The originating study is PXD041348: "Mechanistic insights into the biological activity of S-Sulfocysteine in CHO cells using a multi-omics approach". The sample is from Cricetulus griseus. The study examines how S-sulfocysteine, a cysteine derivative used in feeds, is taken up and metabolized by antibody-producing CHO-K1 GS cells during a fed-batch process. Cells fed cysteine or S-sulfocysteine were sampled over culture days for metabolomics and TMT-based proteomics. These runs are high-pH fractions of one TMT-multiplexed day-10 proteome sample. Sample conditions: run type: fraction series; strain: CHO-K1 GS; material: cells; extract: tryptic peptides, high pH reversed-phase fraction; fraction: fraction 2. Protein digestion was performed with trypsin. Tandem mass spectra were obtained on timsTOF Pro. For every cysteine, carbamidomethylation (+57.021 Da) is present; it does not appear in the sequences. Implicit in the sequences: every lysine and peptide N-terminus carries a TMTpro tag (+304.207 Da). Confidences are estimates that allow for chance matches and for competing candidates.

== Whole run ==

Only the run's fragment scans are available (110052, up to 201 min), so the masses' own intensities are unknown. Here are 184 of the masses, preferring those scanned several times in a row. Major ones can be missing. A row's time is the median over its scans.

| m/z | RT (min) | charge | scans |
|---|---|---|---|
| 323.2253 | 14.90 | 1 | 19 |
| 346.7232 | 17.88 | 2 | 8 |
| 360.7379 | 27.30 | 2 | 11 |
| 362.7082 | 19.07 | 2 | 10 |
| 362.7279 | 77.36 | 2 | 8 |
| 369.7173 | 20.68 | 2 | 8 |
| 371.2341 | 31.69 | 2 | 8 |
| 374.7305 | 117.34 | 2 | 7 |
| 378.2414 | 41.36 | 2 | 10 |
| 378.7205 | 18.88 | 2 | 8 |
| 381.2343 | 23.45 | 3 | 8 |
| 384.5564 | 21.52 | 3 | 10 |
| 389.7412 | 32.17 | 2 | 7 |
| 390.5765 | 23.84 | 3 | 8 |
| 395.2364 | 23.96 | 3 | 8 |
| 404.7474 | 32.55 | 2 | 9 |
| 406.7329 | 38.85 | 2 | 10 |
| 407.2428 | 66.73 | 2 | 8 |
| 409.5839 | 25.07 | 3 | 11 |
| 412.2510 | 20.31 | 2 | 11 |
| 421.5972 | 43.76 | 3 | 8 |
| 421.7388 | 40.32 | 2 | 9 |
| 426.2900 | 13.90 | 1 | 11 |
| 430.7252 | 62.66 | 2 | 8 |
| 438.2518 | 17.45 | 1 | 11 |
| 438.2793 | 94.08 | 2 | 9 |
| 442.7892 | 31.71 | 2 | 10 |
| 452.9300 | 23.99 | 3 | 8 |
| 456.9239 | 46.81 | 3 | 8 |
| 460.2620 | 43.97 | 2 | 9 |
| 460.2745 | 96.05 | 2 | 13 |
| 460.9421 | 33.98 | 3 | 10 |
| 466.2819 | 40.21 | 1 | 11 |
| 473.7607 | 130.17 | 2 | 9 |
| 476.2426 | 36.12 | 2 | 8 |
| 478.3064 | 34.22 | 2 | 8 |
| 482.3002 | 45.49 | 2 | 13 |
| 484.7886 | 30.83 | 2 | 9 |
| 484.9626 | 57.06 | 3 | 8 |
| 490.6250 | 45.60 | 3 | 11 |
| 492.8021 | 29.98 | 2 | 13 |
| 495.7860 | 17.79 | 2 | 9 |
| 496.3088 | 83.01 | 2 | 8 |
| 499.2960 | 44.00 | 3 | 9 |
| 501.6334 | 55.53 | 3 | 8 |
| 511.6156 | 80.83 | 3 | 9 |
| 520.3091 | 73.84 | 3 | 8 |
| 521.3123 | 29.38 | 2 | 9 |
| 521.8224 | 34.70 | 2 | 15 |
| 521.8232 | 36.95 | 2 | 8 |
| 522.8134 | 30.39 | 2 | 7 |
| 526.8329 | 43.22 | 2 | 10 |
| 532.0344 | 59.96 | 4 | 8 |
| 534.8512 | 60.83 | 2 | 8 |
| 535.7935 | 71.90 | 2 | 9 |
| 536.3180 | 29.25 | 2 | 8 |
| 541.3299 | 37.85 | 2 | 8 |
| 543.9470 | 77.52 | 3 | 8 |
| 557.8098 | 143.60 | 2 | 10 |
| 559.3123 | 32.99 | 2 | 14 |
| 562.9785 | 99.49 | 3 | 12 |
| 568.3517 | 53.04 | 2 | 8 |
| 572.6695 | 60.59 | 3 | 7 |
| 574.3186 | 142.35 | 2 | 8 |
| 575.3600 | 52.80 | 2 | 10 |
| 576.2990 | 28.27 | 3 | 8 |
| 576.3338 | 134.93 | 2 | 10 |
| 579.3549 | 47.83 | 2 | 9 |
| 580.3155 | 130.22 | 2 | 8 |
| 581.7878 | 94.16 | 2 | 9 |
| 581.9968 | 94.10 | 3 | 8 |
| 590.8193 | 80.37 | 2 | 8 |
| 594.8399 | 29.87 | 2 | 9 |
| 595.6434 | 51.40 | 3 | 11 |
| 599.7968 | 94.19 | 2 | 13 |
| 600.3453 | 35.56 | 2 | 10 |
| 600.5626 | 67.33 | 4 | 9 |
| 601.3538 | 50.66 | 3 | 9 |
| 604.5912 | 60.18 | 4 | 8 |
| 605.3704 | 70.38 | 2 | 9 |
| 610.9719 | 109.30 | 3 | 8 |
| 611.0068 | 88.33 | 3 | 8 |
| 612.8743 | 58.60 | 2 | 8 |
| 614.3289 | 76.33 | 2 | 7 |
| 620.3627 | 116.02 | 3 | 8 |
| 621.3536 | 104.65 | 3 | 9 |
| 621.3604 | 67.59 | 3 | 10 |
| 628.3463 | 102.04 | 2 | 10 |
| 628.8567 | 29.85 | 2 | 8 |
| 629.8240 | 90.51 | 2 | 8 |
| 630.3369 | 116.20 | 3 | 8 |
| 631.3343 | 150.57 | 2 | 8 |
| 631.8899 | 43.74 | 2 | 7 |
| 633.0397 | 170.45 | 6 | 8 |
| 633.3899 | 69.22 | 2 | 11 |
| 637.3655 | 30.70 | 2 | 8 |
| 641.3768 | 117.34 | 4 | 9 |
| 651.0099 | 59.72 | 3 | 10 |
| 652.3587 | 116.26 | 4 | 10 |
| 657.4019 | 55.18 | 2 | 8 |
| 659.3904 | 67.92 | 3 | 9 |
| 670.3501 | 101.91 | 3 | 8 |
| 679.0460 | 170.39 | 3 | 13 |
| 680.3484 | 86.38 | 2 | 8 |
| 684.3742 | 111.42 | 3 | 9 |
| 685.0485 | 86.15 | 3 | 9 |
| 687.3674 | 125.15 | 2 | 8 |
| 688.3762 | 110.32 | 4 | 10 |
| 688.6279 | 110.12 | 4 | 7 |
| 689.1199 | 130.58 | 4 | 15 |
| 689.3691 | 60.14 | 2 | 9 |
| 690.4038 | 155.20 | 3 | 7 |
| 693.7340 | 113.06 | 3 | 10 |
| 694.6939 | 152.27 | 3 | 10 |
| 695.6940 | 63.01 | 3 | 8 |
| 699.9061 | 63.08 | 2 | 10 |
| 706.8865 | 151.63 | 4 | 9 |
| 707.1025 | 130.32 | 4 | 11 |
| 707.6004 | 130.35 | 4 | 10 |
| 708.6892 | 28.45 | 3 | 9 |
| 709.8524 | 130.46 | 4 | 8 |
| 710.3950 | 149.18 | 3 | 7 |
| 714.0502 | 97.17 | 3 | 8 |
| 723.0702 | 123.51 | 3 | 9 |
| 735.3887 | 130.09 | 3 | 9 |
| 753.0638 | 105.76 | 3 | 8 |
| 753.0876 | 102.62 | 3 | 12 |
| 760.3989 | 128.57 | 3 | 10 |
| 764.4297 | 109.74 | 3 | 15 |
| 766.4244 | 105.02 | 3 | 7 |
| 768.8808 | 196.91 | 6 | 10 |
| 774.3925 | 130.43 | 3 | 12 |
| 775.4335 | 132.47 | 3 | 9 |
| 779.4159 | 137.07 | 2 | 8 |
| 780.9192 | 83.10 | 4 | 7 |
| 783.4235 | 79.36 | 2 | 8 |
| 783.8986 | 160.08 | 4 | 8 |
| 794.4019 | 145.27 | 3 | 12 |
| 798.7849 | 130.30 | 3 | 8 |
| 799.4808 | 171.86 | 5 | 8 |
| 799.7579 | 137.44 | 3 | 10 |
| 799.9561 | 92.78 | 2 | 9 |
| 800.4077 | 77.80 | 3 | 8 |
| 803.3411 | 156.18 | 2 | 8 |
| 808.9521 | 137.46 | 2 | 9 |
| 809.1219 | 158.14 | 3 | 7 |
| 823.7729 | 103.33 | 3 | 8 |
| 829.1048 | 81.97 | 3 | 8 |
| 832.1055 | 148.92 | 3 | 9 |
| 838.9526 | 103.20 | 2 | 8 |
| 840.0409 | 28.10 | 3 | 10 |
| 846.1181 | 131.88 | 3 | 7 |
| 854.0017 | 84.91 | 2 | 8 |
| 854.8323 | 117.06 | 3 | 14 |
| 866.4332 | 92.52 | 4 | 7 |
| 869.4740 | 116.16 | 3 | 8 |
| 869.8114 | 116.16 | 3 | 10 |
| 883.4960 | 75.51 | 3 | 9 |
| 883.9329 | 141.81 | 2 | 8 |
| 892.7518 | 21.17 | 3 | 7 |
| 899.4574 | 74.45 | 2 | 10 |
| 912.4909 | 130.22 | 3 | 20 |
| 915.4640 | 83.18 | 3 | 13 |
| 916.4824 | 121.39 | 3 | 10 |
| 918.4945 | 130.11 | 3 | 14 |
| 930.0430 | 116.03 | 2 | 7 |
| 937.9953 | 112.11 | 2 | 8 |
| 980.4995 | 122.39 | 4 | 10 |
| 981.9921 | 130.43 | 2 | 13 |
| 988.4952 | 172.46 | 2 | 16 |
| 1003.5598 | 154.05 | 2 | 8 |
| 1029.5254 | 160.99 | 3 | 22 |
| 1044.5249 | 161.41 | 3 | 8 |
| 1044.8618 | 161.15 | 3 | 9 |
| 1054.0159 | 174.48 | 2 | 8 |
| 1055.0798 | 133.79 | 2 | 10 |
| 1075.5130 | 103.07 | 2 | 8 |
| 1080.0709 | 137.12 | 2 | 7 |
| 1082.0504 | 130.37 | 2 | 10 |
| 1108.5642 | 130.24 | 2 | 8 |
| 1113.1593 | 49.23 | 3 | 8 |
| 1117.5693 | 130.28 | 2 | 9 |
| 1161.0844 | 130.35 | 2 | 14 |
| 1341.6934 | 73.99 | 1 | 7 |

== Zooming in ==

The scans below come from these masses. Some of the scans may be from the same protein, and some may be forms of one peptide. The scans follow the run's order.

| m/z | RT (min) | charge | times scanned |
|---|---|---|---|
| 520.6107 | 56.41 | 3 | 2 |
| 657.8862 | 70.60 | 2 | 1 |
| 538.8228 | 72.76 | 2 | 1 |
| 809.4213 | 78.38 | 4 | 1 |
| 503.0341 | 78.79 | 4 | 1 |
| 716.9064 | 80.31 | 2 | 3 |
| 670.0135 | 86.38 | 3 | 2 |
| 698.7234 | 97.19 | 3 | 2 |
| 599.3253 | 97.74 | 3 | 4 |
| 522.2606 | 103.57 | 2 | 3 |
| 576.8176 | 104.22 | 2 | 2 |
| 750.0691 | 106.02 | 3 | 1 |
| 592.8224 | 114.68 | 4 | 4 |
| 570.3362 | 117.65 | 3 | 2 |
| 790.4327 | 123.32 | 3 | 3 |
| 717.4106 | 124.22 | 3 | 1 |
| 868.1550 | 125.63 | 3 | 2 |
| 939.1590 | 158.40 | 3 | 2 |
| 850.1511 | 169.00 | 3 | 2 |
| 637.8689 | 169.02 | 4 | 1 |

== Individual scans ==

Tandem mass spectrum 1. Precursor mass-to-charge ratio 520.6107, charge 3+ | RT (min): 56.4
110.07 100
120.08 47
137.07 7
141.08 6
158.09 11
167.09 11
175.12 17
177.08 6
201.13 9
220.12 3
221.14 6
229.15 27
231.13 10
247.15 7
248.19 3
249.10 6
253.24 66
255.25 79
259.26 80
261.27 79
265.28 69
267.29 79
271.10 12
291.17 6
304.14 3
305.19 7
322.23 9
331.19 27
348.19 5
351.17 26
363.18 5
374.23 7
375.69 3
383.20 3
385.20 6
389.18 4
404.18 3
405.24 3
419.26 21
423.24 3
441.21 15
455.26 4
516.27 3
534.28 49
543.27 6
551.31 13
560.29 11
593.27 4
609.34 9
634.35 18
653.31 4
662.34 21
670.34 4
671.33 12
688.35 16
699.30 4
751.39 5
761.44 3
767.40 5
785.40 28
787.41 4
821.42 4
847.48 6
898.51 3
Proposed peptides:
1. NDQLPQHTFR	high, 99%
From: Geranylgeranyl transferase type-2 subunit alpha (Rabggta, G3HDD1)
Annotation: 175.12 [y(1)]; 423.24 [y(3)]; 560.29 [y(4)]; 688.35 [y(5)]; 785.40 [y(6)]; 898.51 [y(7)]; 419.26 [b(1)]; 534.28 [b(2)]; 662.34 [b(3)]; 158.09 [y(1)-NH3]; 543.27 [y(4)-NH3]; 670.34 [y(5)-H2O]; 671.33 [y(5)-NH3]; 767.40 [y(6)-H2O]; 516.27 [b(2)-H2O]; 634.35 [a(3)]; 363.18 [int(PQH)]; 110.07 [imm H]; 120.08 [imm F]

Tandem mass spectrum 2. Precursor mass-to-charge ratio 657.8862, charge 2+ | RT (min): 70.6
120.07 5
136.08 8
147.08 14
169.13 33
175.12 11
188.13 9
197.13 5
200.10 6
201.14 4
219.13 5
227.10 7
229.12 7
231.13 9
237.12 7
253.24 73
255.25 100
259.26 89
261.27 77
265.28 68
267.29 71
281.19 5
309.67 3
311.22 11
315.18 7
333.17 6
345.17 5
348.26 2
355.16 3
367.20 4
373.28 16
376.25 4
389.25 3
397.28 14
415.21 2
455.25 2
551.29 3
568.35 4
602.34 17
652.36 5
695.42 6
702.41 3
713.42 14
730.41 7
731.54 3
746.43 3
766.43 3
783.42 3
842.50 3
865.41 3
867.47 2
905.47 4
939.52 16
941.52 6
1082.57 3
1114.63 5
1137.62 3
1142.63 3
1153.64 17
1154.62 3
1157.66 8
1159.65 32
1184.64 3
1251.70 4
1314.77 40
Proposed peptides:
1. APEQPVTLR	low, 55%
From: Acyl-coenzyme A thioesterase 1 (LOC100772859, A0A8C2LJS3), if the peptide is right
Annotation: 175.12 [y(1)]; 389.25 [y(3)]; 713.42 [y(6)]; 939.52 [y(8)]; 376.25 [b(1)]; 602.34 [b(3)]; 730.41 [b(4)]; 568.35 [y(5)-NH3]; 695.42 [y(6)-H2O]; 348.26 [a(1)]; 702.41 [a(4)]; 1314.77 [prec]

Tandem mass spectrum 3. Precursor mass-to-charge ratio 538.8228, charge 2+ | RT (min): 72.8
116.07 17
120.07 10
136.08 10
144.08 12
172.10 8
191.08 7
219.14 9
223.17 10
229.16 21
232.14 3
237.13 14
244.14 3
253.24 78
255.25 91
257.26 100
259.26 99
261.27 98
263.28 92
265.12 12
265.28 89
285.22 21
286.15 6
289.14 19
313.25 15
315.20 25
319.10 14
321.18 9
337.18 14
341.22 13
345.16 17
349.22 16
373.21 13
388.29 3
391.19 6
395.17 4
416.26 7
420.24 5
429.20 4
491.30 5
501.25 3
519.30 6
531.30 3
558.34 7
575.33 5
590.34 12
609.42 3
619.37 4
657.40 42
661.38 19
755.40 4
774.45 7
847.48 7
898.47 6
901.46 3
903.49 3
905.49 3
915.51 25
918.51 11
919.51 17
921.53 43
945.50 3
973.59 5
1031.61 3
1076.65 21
Proposed peptides:
1. DVAALAGR	fairly high, 90%
From: Biogenesis of lysosome-related organelles complex 1 subunit 3 (LOC113837286, A0A8C2M726)
Annotation: 232.14 [y(2)]; 416.26 [y(4)]; 558.34 [y(6)]; 657.40 [y(7)]; 420.24 [b(1)]; 519.30 [b(2)]; 590.34 [b(3)]; 661.38 [b(4)]; 774.45 [b(5)]; 286.15 [y(3)-NH3]

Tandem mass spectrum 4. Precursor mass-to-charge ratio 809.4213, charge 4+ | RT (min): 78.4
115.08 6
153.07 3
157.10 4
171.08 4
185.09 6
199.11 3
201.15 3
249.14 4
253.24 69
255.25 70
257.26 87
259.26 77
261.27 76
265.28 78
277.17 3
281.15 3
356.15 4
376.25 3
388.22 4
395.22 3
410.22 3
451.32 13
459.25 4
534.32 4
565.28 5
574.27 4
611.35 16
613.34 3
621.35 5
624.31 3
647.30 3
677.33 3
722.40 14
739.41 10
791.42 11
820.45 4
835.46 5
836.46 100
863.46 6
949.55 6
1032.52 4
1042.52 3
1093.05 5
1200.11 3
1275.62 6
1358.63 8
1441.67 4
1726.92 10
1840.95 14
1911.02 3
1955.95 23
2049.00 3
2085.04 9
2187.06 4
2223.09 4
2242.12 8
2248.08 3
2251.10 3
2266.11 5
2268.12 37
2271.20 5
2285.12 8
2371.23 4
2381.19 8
Proposed peptides:
1. AGTSTSPEEEKDDQTTLPQCK	high, 99%
From: Ribosomal RNA processing protein 1 homolog B isoform X2 (Rrp1b, A0A8C2LUX2)
Annotation: 451.32 [y(1)]; 611.35 [y(2)]; 739.41 [y(3)]; 836.46 [y(4)]; 949.55 [y(5)]; 376.25 [b(1)]; 534.32 [b(3)]; 621.35 [b(4)]; 722.40 [b(5)]; 863.46 [b(11) 2+]; 1840.95 [b(12)]; 1955.95 [b(13)]; 1042.52 [b(14) 2+]; 1093.05 [b(15) 2+]; 1200.11 [b(17) 2+]; 410.22 [y(4)-NH3 2+]; 791.42 [b(6)-H2O]; 1275.62 [b(10)-H2O]; 2268.12 [b(16)-H2O]; 2381.19 [b(17)-H2O]; 356.15 [int(PEE)]; 1032.52 [int(PEEEKD)]

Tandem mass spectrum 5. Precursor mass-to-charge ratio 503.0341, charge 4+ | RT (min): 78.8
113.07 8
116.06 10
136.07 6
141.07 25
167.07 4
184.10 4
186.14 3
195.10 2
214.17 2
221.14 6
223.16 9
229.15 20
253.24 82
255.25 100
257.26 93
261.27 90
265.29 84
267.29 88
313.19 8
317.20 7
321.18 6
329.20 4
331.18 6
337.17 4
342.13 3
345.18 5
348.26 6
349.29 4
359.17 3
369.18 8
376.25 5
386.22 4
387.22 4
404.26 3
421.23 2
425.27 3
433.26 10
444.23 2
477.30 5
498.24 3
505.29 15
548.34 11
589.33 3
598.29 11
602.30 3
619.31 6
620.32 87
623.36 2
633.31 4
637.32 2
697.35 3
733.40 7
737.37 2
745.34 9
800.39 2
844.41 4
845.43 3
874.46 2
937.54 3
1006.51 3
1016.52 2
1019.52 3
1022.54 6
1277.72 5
Proposed peptides:
1. AEDIVGTARPDEK	low, 50%
From: Actinin, alpha 1 (Actn1, A0A8C2M8H1), if the peptide is right
Annotation: 589.33 [y(8) 2+]; 376.25 [b(1)]; 505.29 [b(2)]; 620.32 [b(3)]; 733.40 [b(4)]; 348.26 [a(1)]; 477.30 [a(2)]

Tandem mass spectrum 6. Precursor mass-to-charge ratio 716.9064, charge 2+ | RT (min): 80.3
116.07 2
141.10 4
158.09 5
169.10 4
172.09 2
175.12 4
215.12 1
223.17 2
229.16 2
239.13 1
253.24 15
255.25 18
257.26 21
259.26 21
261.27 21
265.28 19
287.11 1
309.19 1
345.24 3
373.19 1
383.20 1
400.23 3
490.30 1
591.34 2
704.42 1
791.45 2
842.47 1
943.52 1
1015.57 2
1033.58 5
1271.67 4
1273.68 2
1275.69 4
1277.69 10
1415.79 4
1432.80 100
Proposed peptides:
1. NATLSLEPAGR	fairly high, 90%
From: Acyl-coenzyme A thioesterase 1 (LOC100772859, A0A8C2LJS3)
Annotation: 175.12 [y(1)]; 400.23 [y(4)]; 842.47 [y(8)]; 943.52 [y(9)]; 490.30 [b(2)]; 591.34 [b(3)]; 704.42 [b(4)]; 791.45 [b(5)]; 1033.58 [b(7)]; 158.09 [y(1)-NH3]; 383.20 [y(4)-NH3]; 1015.57 [b(7)-H2O]; 1432.80 [prec]

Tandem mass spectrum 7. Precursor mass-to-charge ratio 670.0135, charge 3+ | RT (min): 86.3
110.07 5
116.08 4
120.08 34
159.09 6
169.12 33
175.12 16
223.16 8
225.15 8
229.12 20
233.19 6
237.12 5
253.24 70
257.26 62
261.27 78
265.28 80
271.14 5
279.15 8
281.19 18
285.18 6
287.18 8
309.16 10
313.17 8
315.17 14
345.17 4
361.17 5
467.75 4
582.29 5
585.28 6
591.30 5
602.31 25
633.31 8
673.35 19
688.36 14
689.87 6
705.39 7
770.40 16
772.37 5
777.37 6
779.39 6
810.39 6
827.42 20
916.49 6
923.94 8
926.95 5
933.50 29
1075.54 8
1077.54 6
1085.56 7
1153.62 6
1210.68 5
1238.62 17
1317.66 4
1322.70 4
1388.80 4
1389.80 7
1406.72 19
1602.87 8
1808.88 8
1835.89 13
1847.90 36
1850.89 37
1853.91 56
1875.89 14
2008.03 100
Proposed peptides:
1. REDIDFTGPAPVCAR	high, 99%
From: leucine--tRNA ligase (Lars2, G3HWS5)
Annotation: 175.12 [y(1)]; 602.31 [y(5)]; 673.35 [y(6)]; 770.40 [y(7)]; 827.42 [y(8)]; 1075.54 [y(10)]; 705.39 [b(3)]; 933.50 [b(5)]; 591.30 [b(7) 2+]; 1238.62 [b(8)]; 1406.72 [b(10)]; 1602.87 [b(12)]; 585.28 [y(5)-NH3]; 810.39 [y(8)-NH3]; 688.36 [b(3)-NH3]; 916.49 [b(5)-NH3]; 582.29 [b(7)-H2O 2+]; 1317.66 [b(9)-H2O]; 2008.03 [prec]; 120.08 [imm F]

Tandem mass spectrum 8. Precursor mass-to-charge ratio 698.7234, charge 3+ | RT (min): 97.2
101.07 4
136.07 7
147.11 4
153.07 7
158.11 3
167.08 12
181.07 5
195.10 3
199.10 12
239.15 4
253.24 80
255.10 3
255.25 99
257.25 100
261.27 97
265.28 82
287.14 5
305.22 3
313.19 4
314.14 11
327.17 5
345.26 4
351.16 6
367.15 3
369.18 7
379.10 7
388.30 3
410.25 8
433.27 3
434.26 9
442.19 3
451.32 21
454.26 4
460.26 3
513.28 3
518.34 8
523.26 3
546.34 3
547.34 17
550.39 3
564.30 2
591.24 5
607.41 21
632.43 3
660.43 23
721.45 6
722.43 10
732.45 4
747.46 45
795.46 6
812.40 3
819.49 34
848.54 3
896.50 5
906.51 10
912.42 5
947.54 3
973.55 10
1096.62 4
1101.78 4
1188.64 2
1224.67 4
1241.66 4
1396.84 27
Proposed peptides:
1. EILSPESQSPDGVK	high, 99%
From: Ribosomal RNA processing protein 1 homolog B isoform X2 (Rrp1b, A0A8C2LUX2)
Annotation: 451.32 [y(1)]; 550.39 [y(2)]; 607.41 [y(3)]; 722.43 [y(4)]; 819.49 [y(5)]; 410.25 [y(5) 2+]; 906.51 [y(6)]; 434.26 [b(1)]; 547.34 [b(2)]; 660.43 [b(3)]; 747.46 [b(4)]; 973.55 [b(6)]; 1188.64 [b(8)]; 632.43 [a(3)]; 442.19 [int(PESQ)]

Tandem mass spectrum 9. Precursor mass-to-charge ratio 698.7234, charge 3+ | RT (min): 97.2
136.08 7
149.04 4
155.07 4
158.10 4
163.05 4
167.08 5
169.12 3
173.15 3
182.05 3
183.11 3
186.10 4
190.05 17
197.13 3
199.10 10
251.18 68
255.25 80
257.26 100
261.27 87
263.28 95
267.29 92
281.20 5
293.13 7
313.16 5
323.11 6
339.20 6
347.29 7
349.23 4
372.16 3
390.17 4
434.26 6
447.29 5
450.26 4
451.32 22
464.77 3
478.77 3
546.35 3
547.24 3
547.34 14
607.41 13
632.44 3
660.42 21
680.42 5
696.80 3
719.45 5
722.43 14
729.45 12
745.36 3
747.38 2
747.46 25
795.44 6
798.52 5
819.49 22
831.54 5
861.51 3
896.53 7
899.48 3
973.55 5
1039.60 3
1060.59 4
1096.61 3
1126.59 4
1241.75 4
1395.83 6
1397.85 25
The same precursor as scan 8 and at about the same time. Recurring here: scan 8's b(2), b(3), b(4), b(6), y(1), y(3), y(4) and y(5).
Proposed peptides:
1. EILSPESQSPDGVK	high, 99%
From: Ribosomal RNA processing protein 1 homolog B isoform X2 (Rrp1b, A0A8C2LUX2)
Annotation: 451.32 [y(1)]; 607.41 [y(3)]; 722.43 [y(4)]; 819.49 [y(5)]; 434.26 [b(1)]; 547.34 [b(2)]; 660.42 [b(3)]; 747.46 [b(4)]; 973.55 [b(6)]; 1060.59 [b(7)]; 729.45 [b(4)-H2O]; 632.44 [a(3)]

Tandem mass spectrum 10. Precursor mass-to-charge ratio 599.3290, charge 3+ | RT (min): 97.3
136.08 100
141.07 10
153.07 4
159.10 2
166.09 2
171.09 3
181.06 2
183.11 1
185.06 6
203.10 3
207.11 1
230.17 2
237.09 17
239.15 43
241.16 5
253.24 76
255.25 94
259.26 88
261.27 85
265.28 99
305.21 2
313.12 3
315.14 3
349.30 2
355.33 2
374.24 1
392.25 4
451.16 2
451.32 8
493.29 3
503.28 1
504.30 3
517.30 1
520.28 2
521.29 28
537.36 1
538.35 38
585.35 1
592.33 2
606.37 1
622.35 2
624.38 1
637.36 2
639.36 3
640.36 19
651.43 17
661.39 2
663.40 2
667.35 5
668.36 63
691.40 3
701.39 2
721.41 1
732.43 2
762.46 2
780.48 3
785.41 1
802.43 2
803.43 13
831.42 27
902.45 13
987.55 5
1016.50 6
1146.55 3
Proposed peptides:
1. SEFYANEISK	high, 99%
From: Acyl-coenzyme A thioesterase 1 (LOC100772859, A0A8C2LJS3)
Annotation: 451.32 [y(1)]; 538.35 [y(2)]; 780.48 [y(4)]; 392.25 [b(1)]; 521.29 [b(2)]; 668.36 [b(3)]; 831.42 [b(4)]; 902.45 [b(5)]; 1016.50 [b(6)]; 762.46 [y(4)-H2O]; 503.28 [b(2)-H2O]; 493.29 [a(2)]; 640.36 [a(3)]; 803.43 [a(4)]; 136.08 [imm Y]; 305.21 [whole tag]

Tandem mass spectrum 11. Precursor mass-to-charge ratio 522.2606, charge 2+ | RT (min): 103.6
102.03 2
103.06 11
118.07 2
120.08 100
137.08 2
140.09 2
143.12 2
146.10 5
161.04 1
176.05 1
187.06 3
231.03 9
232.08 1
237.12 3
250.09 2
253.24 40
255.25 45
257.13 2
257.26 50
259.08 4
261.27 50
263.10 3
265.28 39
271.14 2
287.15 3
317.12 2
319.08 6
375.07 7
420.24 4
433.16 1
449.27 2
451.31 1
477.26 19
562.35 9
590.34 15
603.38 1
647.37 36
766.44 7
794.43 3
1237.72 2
Proposed peptides:
1. DGLGFCA	fairly high, 95%
From: Actinin, alpha 1 (Actn1, A0A8C2M8H1)
Annotation: 250.09 [y(2)]; 420.24 [b(1)]; 477.26 [b(2)]; 590.34 [b(3)]; 647.37 [b(4)]; 794.43 [b(5)]; 232.08 [y(2)-H2O]; 449.27 [a(2)]; 562.35 [a(3)]; 766.44 [a(5)]; 120.08 [imm F]

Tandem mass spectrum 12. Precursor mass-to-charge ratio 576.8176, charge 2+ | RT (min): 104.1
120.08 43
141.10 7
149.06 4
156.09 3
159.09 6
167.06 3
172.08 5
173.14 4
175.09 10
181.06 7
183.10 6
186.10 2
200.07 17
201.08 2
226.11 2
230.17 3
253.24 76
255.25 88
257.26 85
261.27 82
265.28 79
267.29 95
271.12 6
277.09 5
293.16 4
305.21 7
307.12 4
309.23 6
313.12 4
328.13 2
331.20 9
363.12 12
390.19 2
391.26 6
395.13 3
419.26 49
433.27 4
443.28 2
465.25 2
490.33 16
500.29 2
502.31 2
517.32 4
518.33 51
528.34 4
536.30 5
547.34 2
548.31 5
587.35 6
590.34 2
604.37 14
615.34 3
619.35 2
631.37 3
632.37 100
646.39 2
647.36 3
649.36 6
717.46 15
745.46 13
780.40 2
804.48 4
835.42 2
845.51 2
Proposed peptides:
1. NVNIQNF	medium, 80%
From: Actinin, alpha 1 (Actn1, A0A8C2M8H1), if the peptide is right
Annotation: 419.26 [b(1)]; 518.33 [b(2)]; 632.37 [b(3)]; 745.46 [b(4)]; 615.34 [b(3)-NH3]; 391.26 [a(1)]; 490.33 [a(2)]; 604.37 [a(3)]; 717.46 [a(4)]; 120.08 [imm F]; 305.21 [whole tag]

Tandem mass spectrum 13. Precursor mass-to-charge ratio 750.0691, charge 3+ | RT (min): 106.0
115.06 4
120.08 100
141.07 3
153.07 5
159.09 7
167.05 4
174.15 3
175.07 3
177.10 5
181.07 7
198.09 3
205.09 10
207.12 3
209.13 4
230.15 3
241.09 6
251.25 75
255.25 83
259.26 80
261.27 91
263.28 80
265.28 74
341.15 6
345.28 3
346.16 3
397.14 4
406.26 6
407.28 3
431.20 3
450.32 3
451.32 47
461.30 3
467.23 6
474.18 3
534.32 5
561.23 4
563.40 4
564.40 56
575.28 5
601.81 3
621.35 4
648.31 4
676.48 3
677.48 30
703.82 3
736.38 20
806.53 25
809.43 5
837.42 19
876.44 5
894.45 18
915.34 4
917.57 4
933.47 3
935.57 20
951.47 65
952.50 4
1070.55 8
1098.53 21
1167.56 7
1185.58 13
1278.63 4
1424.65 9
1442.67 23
Proposed peptides:
1. TQSDTGGFSQEELLK	high, 99%
From: Ribosomal RNA processing protein 1 homolog B isoform X2 (Rrp1b, A0A8C2LUX2)
Annotation: 451.32 [y(1)]; 564.40 [y(2)]; 677.48 [y(3)]; 806.53 [y(4)]; 935.57 [y(5)]; 406.26 [b(1)]; 534.32 [b(2)]; 621.35 [b(3)]; 736.38 [b(4)]; 837.42 [b(5)]; 894.45 [b(6)]; 951.47 [b(7)]; 1098.53 [b(8)]; 1185.58 [b(9)]; 1442.67 [b(11)]; 917.57 [y(5)-H2O]; 876.44 [b(6)-H2O]; 933.47 [b(7)-H2O]; 1167.56 [b(9)-H2O]; 1424.65 [b(11)-H2O]; 809.43 [a(5)]; 1070.55 [a(8)]; 474.18 [int(SQEE)]; 120.08 [imm F]

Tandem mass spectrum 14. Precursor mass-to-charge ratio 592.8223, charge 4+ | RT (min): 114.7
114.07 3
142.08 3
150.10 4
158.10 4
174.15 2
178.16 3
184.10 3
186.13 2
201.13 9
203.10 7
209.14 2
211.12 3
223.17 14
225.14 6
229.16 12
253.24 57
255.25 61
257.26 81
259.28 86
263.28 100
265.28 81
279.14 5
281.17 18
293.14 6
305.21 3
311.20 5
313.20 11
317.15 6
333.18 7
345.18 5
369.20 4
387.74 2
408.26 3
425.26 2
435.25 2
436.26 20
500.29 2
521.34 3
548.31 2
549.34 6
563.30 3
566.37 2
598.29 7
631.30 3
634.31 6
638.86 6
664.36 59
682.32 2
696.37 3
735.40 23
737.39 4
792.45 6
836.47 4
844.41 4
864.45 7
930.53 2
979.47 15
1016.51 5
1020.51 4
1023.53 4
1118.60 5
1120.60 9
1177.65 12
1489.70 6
Proposed peptides:
1. MLDAEDIVGTARPDEK	high, 99%
From: Actinin, alpha 1 (Actn1, A0A8C2M8H1)
Annotation: 792.45 [y(4)]; 1177.65 [y(8)]; 638.86 [y(9) 2+]; 436.26 [b(1)]; 549.34 [b(2)]; 664.36 [b(3)]; 735.40 [b(4)]; 864.45 [b(5)]; 979.47 [b(6)]; 930.53 [y(5)-H2O]; 408.26 [a(1)]; 521.34 [a(2)]; 305.21 [whole tag]

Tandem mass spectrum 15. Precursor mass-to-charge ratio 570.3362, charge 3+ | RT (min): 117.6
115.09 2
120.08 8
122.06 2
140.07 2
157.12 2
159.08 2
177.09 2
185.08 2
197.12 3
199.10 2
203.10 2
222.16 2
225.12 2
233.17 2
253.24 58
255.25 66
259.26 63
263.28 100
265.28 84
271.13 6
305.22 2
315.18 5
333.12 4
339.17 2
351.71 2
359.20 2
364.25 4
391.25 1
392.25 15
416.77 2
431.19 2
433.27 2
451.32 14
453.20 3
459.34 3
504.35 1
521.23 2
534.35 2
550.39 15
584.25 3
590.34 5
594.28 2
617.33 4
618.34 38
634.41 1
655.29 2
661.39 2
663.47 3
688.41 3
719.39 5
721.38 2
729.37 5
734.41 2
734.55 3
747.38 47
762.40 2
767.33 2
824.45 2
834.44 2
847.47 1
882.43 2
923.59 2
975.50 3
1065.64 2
Proposed peptides:
1. SPEELDALVK	high, 99%
From: Geranylgeranyl transferase type-2 subunit alpha (Rabggta, G3HDD1)
Annotation: 451.32 [y(1)]; 550.39 [y(2)]; 663.47 [y(3)]; 392.25 [b(1)]; 618.34 [b(3)]; 747.38 [b(4)]; 975.50 [b(6)]; 729.37 [b(4)-H2O]; 364.25 [a(1)]; 590.34 [a(3)]; 719.39 [a(4)]; 655.29 [int(PEELDA)]; 305.22 [whole tag]

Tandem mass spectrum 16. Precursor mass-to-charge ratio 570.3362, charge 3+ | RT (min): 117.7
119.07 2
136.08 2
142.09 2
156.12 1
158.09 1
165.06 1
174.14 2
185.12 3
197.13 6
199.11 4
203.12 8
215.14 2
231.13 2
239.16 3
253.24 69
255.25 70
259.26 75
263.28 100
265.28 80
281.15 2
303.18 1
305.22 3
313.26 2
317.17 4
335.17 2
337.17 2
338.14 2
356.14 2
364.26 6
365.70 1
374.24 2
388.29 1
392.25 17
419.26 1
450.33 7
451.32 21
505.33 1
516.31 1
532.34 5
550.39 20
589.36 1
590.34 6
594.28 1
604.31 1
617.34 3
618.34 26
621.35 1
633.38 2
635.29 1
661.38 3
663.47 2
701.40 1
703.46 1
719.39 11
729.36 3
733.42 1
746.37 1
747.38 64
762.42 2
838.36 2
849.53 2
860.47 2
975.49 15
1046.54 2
The same precursor as scan 15 and at about the same time. Shared peaks include scan 15's b(1), b(3), b(4), b(6), y(1), y(2) and y(3).
Proposed peptides:
1. SPEELDALVK	high, 99%
From: Geranylgeranyl transferase type-2 subunit alpha (Rabggta, G3HDD1)
Annotation: 451.32 [y(1)]; 550.39 [y(2)]; 663.47 [y(3)]; 849.53 [y(5)]; 392.25 [b(1)]; 618.34 [b(3)]; 747.38 [b(4)]; 860.47 [b(5)]; 975.49 [b(6)]; 1046.54 [b(7)]; 590.34 [a(3)]; 719.39 [a(4)]

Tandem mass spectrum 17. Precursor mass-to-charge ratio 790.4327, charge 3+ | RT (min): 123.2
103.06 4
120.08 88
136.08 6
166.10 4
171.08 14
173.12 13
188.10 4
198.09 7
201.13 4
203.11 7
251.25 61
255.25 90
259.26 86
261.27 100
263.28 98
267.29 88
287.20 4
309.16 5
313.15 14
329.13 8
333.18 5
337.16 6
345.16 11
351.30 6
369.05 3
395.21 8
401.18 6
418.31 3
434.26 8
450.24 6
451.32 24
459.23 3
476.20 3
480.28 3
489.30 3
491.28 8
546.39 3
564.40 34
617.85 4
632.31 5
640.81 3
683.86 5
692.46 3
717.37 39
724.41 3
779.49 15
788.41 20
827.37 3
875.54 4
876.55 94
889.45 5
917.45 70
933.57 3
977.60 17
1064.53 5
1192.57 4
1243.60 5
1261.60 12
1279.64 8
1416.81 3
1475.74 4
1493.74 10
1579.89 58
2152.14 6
Proposed peptides:
1. EGPEAEFQSLTPSQIK	high, 99%
From: DUF4706 domain-containing protein (H671_3g8991, A0A061IGY6)
Annotation: 451.32 [y(1)]; 564.40 [y(2)]; 692.46 [y(3)]; 779.49 [y(4)]; 876.55 [y(5)]; 977.60 [y(6)]; 489.30 [y(6) 2+]; 434.26 [b(1)]; 491.28 [b(2)]; 717.37 [b(4)]; 788.41 [b(5)]; 917.45 [b(6)]; 1064.53 [b(7)]; 1192.57 [b(8)]; 1493.74 [b(11)]; 546.39 [y(2)-H2O]; 1261.60 [b(9)-H2O]; 1475.74 [b(11)-H2O]; 889.45 [a(6)]; 313.15 [int(PSQ)]; 120.08 [imm F]

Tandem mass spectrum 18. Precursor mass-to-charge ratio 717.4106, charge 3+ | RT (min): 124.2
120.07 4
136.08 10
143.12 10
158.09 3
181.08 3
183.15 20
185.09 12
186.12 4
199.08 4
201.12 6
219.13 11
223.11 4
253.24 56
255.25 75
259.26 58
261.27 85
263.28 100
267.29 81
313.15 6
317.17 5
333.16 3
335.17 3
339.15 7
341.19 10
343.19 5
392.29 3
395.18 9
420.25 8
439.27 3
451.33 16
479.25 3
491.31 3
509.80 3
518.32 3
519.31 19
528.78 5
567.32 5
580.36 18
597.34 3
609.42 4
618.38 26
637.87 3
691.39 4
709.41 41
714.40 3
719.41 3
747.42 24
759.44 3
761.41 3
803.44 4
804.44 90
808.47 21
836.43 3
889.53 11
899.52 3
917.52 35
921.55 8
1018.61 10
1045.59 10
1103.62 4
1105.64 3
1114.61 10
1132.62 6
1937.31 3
Proposed peptides:
1. DVVEGLQSPLVEEK	fairly high, 95%
From: Acyl-coenzyme A thioesterase 1 (LOC100772859, A0A8C2LJS3)
Annotation: 580.36 [y(2)]; 709.41 [y(3)]; 808.47 [y(4)]; 921.55 [y(5)]; 1018.61 [y(6)]; 509.80 [y(6) 2+]; 1105.64 [y(7)]; 519.31 [b(2)]; 618.38 [b(3)]; 747.42 [b(4)]; 804.44 [b(5)]; 917.52 [b(6)]; 1045.59 [b(7)]; 1132.62 [b(8)]; 691.39 [y(3)-H2O]; 899.52 [b(6)-H2O]; 1114.61 [b(8)-H2O]; 491.31 [a(2)]; 889.53 [a(6)]; 313.15 [int(QSP)]

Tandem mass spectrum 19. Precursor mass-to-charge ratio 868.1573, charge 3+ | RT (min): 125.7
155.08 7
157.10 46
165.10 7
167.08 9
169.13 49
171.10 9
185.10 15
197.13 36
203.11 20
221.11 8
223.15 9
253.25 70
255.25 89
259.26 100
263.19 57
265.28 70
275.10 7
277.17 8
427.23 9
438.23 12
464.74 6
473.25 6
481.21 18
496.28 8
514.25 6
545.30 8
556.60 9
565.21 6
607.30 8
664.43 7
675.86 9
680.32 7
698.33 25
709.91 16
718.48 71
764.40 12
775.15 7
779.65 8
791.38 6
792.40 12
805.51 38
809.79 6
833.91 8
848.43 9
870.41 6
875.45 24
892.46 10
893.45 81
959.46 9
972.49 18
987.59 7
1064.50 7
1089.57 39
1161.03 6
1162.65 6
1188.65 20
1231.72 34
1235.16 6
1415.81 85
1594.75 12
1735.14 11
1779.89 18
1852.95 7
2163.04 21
Proposed peptides: unidentified
Several fragments fit a peptide of similar m/z: GVDSETPVVPSPSEISPGLK (3+, m/z 868.49): 718.48 [y(4)]; 805.51 [y(5)]; 1089.57 [b(8)]; 1188.65 [b(9)]; 1231.72 [y(9)]; 1415.81 [y(11)]

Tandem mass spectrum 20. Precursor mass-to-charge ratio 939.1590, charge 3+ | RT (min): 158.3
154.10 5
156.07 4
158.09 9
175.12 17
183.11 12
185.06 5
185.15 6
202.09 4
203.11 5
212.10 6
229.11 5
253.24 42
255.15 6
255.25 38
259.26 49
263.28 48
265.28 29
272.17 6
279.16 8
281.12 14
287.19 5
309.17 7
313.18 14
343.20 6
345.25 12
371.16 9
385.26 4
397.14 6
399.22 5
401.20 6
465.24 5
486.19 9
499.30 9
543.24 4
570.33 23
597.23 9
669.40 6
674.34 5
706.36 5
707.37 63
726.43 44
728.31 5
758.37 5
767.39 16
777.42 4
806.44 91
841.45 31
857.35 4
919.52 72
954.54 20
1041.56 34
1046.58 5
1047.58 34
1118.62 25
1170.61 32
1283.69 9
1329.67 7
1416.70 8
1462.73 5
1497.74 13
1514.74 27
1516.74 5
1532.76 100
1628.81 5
Proposed peptides:
1. CLEVLQANDNALESLDGVANLPR	high, 99%
From: Geranylgeranyl transferase type-2 subunit alpha (Rabggta, G3HDD1)
Annotation: 175.12 [y(1)]; 272.17 [y(2)]; 385.26 [y(3)]; 499.30 [y(4)]; 570.33 [y(5)]; 669.40 [y(6)]; 726.43 [y(7)]; 841.45 [y(8)]; 954.54 [y(9)]; 1041.56 [y(10)]; 1170.61 [y(11)]; 1283.69 [y(12)]; 465.24 [b(1)]; 707.37 [b(3)]; 806.44 [b(4)]; 919.52 [b(5)]; 1047.58 [b(6)]; 1118.62 [b(7)]; 1532.76 [b(11)]; 158.09 [y(1)-NH3]; 255.15 [y(2)-NH3]; 1329.67 [b(9)-H2O]; 1514.74 [b(11)-H2O]; 1628.81 [b(12)-NH3]

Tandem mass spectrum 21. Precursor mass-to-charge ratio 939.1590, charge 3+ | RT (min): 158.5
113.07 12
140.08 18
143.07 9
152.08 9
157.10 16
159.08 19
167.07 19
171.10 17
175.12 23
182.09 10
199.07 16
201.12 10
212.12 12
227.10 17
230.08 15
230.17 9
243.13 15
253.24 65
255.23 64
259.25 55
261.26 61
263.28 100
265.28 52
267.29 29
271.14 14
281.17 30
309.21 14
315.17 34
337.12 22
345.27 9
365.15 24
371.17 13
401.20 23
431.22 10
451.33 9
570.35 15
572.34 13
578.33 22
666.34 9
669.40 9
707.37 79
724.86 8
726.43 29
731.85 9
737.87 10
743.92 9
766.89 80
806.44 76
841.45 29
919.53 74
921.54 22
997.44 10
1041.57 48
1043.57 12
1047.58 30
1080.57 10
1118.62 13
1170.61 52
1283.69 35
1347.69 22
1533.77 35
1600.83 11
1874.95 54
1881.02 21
The same precursor as scan 20 and at about the same time. The peaks in common include that scan's b(7), y(1), y(6), y(7), y(8), y(10), y(11) and y(12).
Proposed peptides:
1. CLEVLQANDNALESLDGVANLPR	high, 99%
From: Geranylgeranyl transferase type-2 subunit alpha (Rabggta, G3HDD1)
Annotation: 175.12 [y(1)]; 570.35 [y(5)]; 669.40 [y(6)]; 726.43 [y(7)]; 841.45 [y(8)]; 1041.57 [y(10)]; 1170.61 [y(11)]; 1283.69 [y(12)]; 578.33 [b(2)]; 707.37 [b(3)]; 806.44 [b(4)]; 919.53 [b(5)]; 1047.58 [b(6)]; 1118.62 [b(7)]; 1347.69 [b(9)]; 401.20 [int(ALES)]

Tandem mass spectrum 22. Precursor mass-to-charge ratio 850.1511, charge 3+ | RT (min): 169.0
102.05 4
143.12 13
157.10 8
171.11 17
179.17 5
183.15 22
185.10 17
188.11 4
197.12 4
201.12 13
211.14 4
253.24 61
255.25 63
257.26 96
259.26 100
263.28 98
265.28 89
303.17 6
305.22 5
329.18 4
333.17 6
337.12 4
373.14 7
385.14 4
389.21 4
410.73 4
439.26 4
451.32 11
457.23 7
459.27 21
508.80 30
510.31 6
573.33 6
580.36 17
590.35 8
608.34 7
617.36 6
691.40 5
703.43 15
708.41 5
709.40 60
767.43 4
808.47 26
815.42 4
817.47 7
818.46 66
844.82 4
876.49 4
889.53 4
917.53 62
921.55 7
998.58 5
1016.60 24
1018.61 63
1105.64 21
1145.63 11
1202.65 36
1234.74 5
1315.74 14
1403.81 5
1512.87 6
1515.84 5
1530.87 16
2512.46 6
Relative to scan 18, the neutral mass is about 398.22 Da heavier. Shared peaks include scan 18's y(2), y(3), y(4), y(5), y(6) and y(7). Moved by the same mass: that scan's b(2) to 917.53 (b(6) here), b(3) to 1016.60 (b(7) here), b(4) to 1145.63 (b(8) here), b(5) to 1202.65 (b(9) here), b(6) to 1315.74 (b(10) here).
Proposed peptides:
1. DGLLDVVEGLQSPLVEEK	high, 99%
From: Acyl-coenzyme A thioesterase 1 (LOC100772859, A0A8C2LJS3)
Annotation: 451.32 [y(1)]; 580.36 [y(2)]; 709.40 [y(3)]; 808.47 [y(4)]; 921.55 [y(5)]; 1018.61 [y(6)]; 1105.64 [y(7)]; 617.36 [y(8) 2+]; 1403.81 [y(10)]; 590.35 [b(3)]; 703.43 [b(4)]; 818.46 [b(5)]; 917.53 [b(6)]; 1016.60 [b(7)]; 1145.63 [b(8)]; 1202.65 [b(9)]; 1315.74 [b(10)]; 691.40 [y(3)-H2O]; 608.34 [y(8)-H2O 2+]; 1515.84 [y(11)-NH3]; 998.58 [b(7)-H2O]; 889.53 [a(6)]; 329.18 [int(LQS)]; 439.26 [int(PLVE)]; 102.05 [imm E]; 305.22 [whole tag]

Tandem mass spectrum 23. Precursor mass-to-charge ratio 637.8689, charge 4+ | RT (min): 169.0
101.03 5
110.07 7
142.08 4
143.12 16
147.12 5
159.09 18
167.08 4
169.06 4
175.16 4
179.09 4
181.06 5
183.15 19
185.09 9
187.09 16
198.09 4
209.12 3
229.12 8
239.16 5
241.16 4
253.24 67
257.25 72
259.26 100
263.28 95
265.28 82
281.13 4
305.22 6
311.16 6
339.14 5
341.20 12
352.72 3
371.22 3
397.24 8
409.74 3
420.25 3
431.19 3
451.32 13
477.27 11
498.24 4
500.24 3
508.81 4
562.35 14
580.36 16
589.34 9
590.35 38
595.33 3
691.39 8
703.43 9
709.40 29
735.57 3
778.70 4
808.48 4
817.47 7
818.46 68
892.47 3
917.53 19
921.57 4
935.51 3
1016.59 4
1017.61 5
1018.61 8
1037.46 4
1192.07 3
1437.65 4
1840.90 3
Same neutral mass as scan 22, at another charge and at about the same time. The peaks in common include that scan's b(5), b(6), b(7), y(1), y(2), y(3), y(4) and y(6).
Proposed peptides:
1. DGLLDVVEGLQSPLVEEK	fairly high, 90%
From: Acyl-coenzyme A thioesterase 1 (LOC100772859, A0A8C2LJS3)
Annotation: 451.32 [y(1)]; 580.36 [y(2)]; 709.40 [y(3)]; 808.48 [y(4)]; 921.57 [y(5)]; 1018.61 [y(6)]; 420.25 [b(1)]; 477.27 [b(2)]; 590.35 [b(3)]; 703.43 [b(4)]; 818.46 [b(5)]; 917.53 [b(6)]; 1016.59 [b(7)]; 691.39 [y(3)-H2O]; 562.35 [a(3)]; 305.22 [whole tag]

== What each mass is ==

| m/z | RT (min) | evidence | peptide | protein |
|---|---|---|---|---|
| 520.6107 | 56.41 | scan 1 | NDQLPQHTFR | Rabggta |
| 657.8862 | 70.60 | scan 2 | APEQPVTLR (uncertain) | Acyl-coenzyme A thioesterase 1 (A0A8C2LJS3), if the peptide is right |
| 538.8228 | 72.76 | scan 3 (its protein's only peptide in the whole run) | DVAALAGR | Biogenesis of lysosome-related organelles complex 1 subunit 3 (A0A8C2M726) (rests on one peptide) |
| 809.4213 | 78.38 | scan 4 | AGTSTSPEEEKDDQTTLPQCK | Rrp1b |
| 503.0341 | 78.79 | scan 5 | AEDIVGTARPDEK (uncertain) | Actn1, if the peptide is right |
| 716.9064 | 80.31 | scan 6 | NATLSLEPAGR | Acyl-coenzyme A thioesterase 1 (A0A8C2LJS3) |
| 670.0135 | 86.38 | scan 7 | REDIDFTGPAPVCAR | Lars2 |
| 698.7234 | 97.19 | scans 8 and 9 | EILSPESQSPDGVK | Rrp1b |
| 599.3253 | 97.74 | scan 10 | SEFYANEISK | Acyl-coenzyme A thioesterase 1 (A0A8C2LJS3) |
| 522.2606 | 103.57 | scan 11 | DGLGFCA | Actn1 |
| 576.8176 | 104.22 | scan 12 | NVNIQNF (uncertain) | Actn1, if the peptide is right |
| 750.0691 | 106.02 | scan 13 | TQSDTGGFSQEELLK | Rrp1b |
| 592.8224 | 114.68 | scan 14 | MLDAEDIVGTARPDEK | Actn1 |
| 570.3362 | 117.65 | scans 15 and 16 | SPEELDALVK | Rabggta |
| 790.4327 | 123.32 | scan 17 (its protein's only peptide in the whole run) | EGPEAEFQSLTPSQIK | DUF4706 domain-containing protein (A0A061IGY6) (rests on one peptide) |
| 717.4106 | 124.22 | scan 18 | DVVEGLQSPLVEEK | Acyl-coenzyme A thioesterase 1 (A0A8C2LJS3) |
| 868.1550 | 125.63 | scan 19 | unassigned | - |
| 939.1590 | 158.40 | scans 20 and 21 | CLEVLQANDNALESLDGVANLPR | Rabggta |
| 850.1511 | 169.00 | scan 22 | DGLLDVVEGLQSPLVEEK | Acyl-coenzyme A thioesterase 1 (A0A8C2LJS3) |
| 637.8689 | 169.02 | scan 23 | DGLLDVVEGLQSPLVEEK | Acyl-coenzyme A thioesterase 1 (A0A8C2LJS3) |

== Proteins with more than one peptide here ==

- Scans 1, 15, 16, 20 and 21: 3 peptides of Geranylgeranyl transferase type-2 subunit alpha (Rabggta, G3HDD1). These scans cover residues 81-90, 310-319 and 487-509 of its 567 residues.
- Scans 4, 8, 9 and 13: 3 peptides of Ribosomal RNA processing protein 1 homolog B isoform X2 (Rrp1b, A0A8C2LUX2). These scans cover residues 39-53, 152-165 and 540-560 of its 745 residues.
- Scans 6, 10, 18, 22 and 23: 4 peptides of Acyl-coenzyme A thioesterase 1 (LOC100772859, A0A8C2LJS3). These scans cover residues 45-55, 330-347 and 372-381 of its 455 residues. Scan 2 may belong here too.
- Scans 11 and 14: 2 peptides of Actinin, alpha 1 (Actn1, A0A8C2M8H1). These scans cover residues 175-181 and 221-236 of its 914 residues. Scans 5 and 12 may belong here too.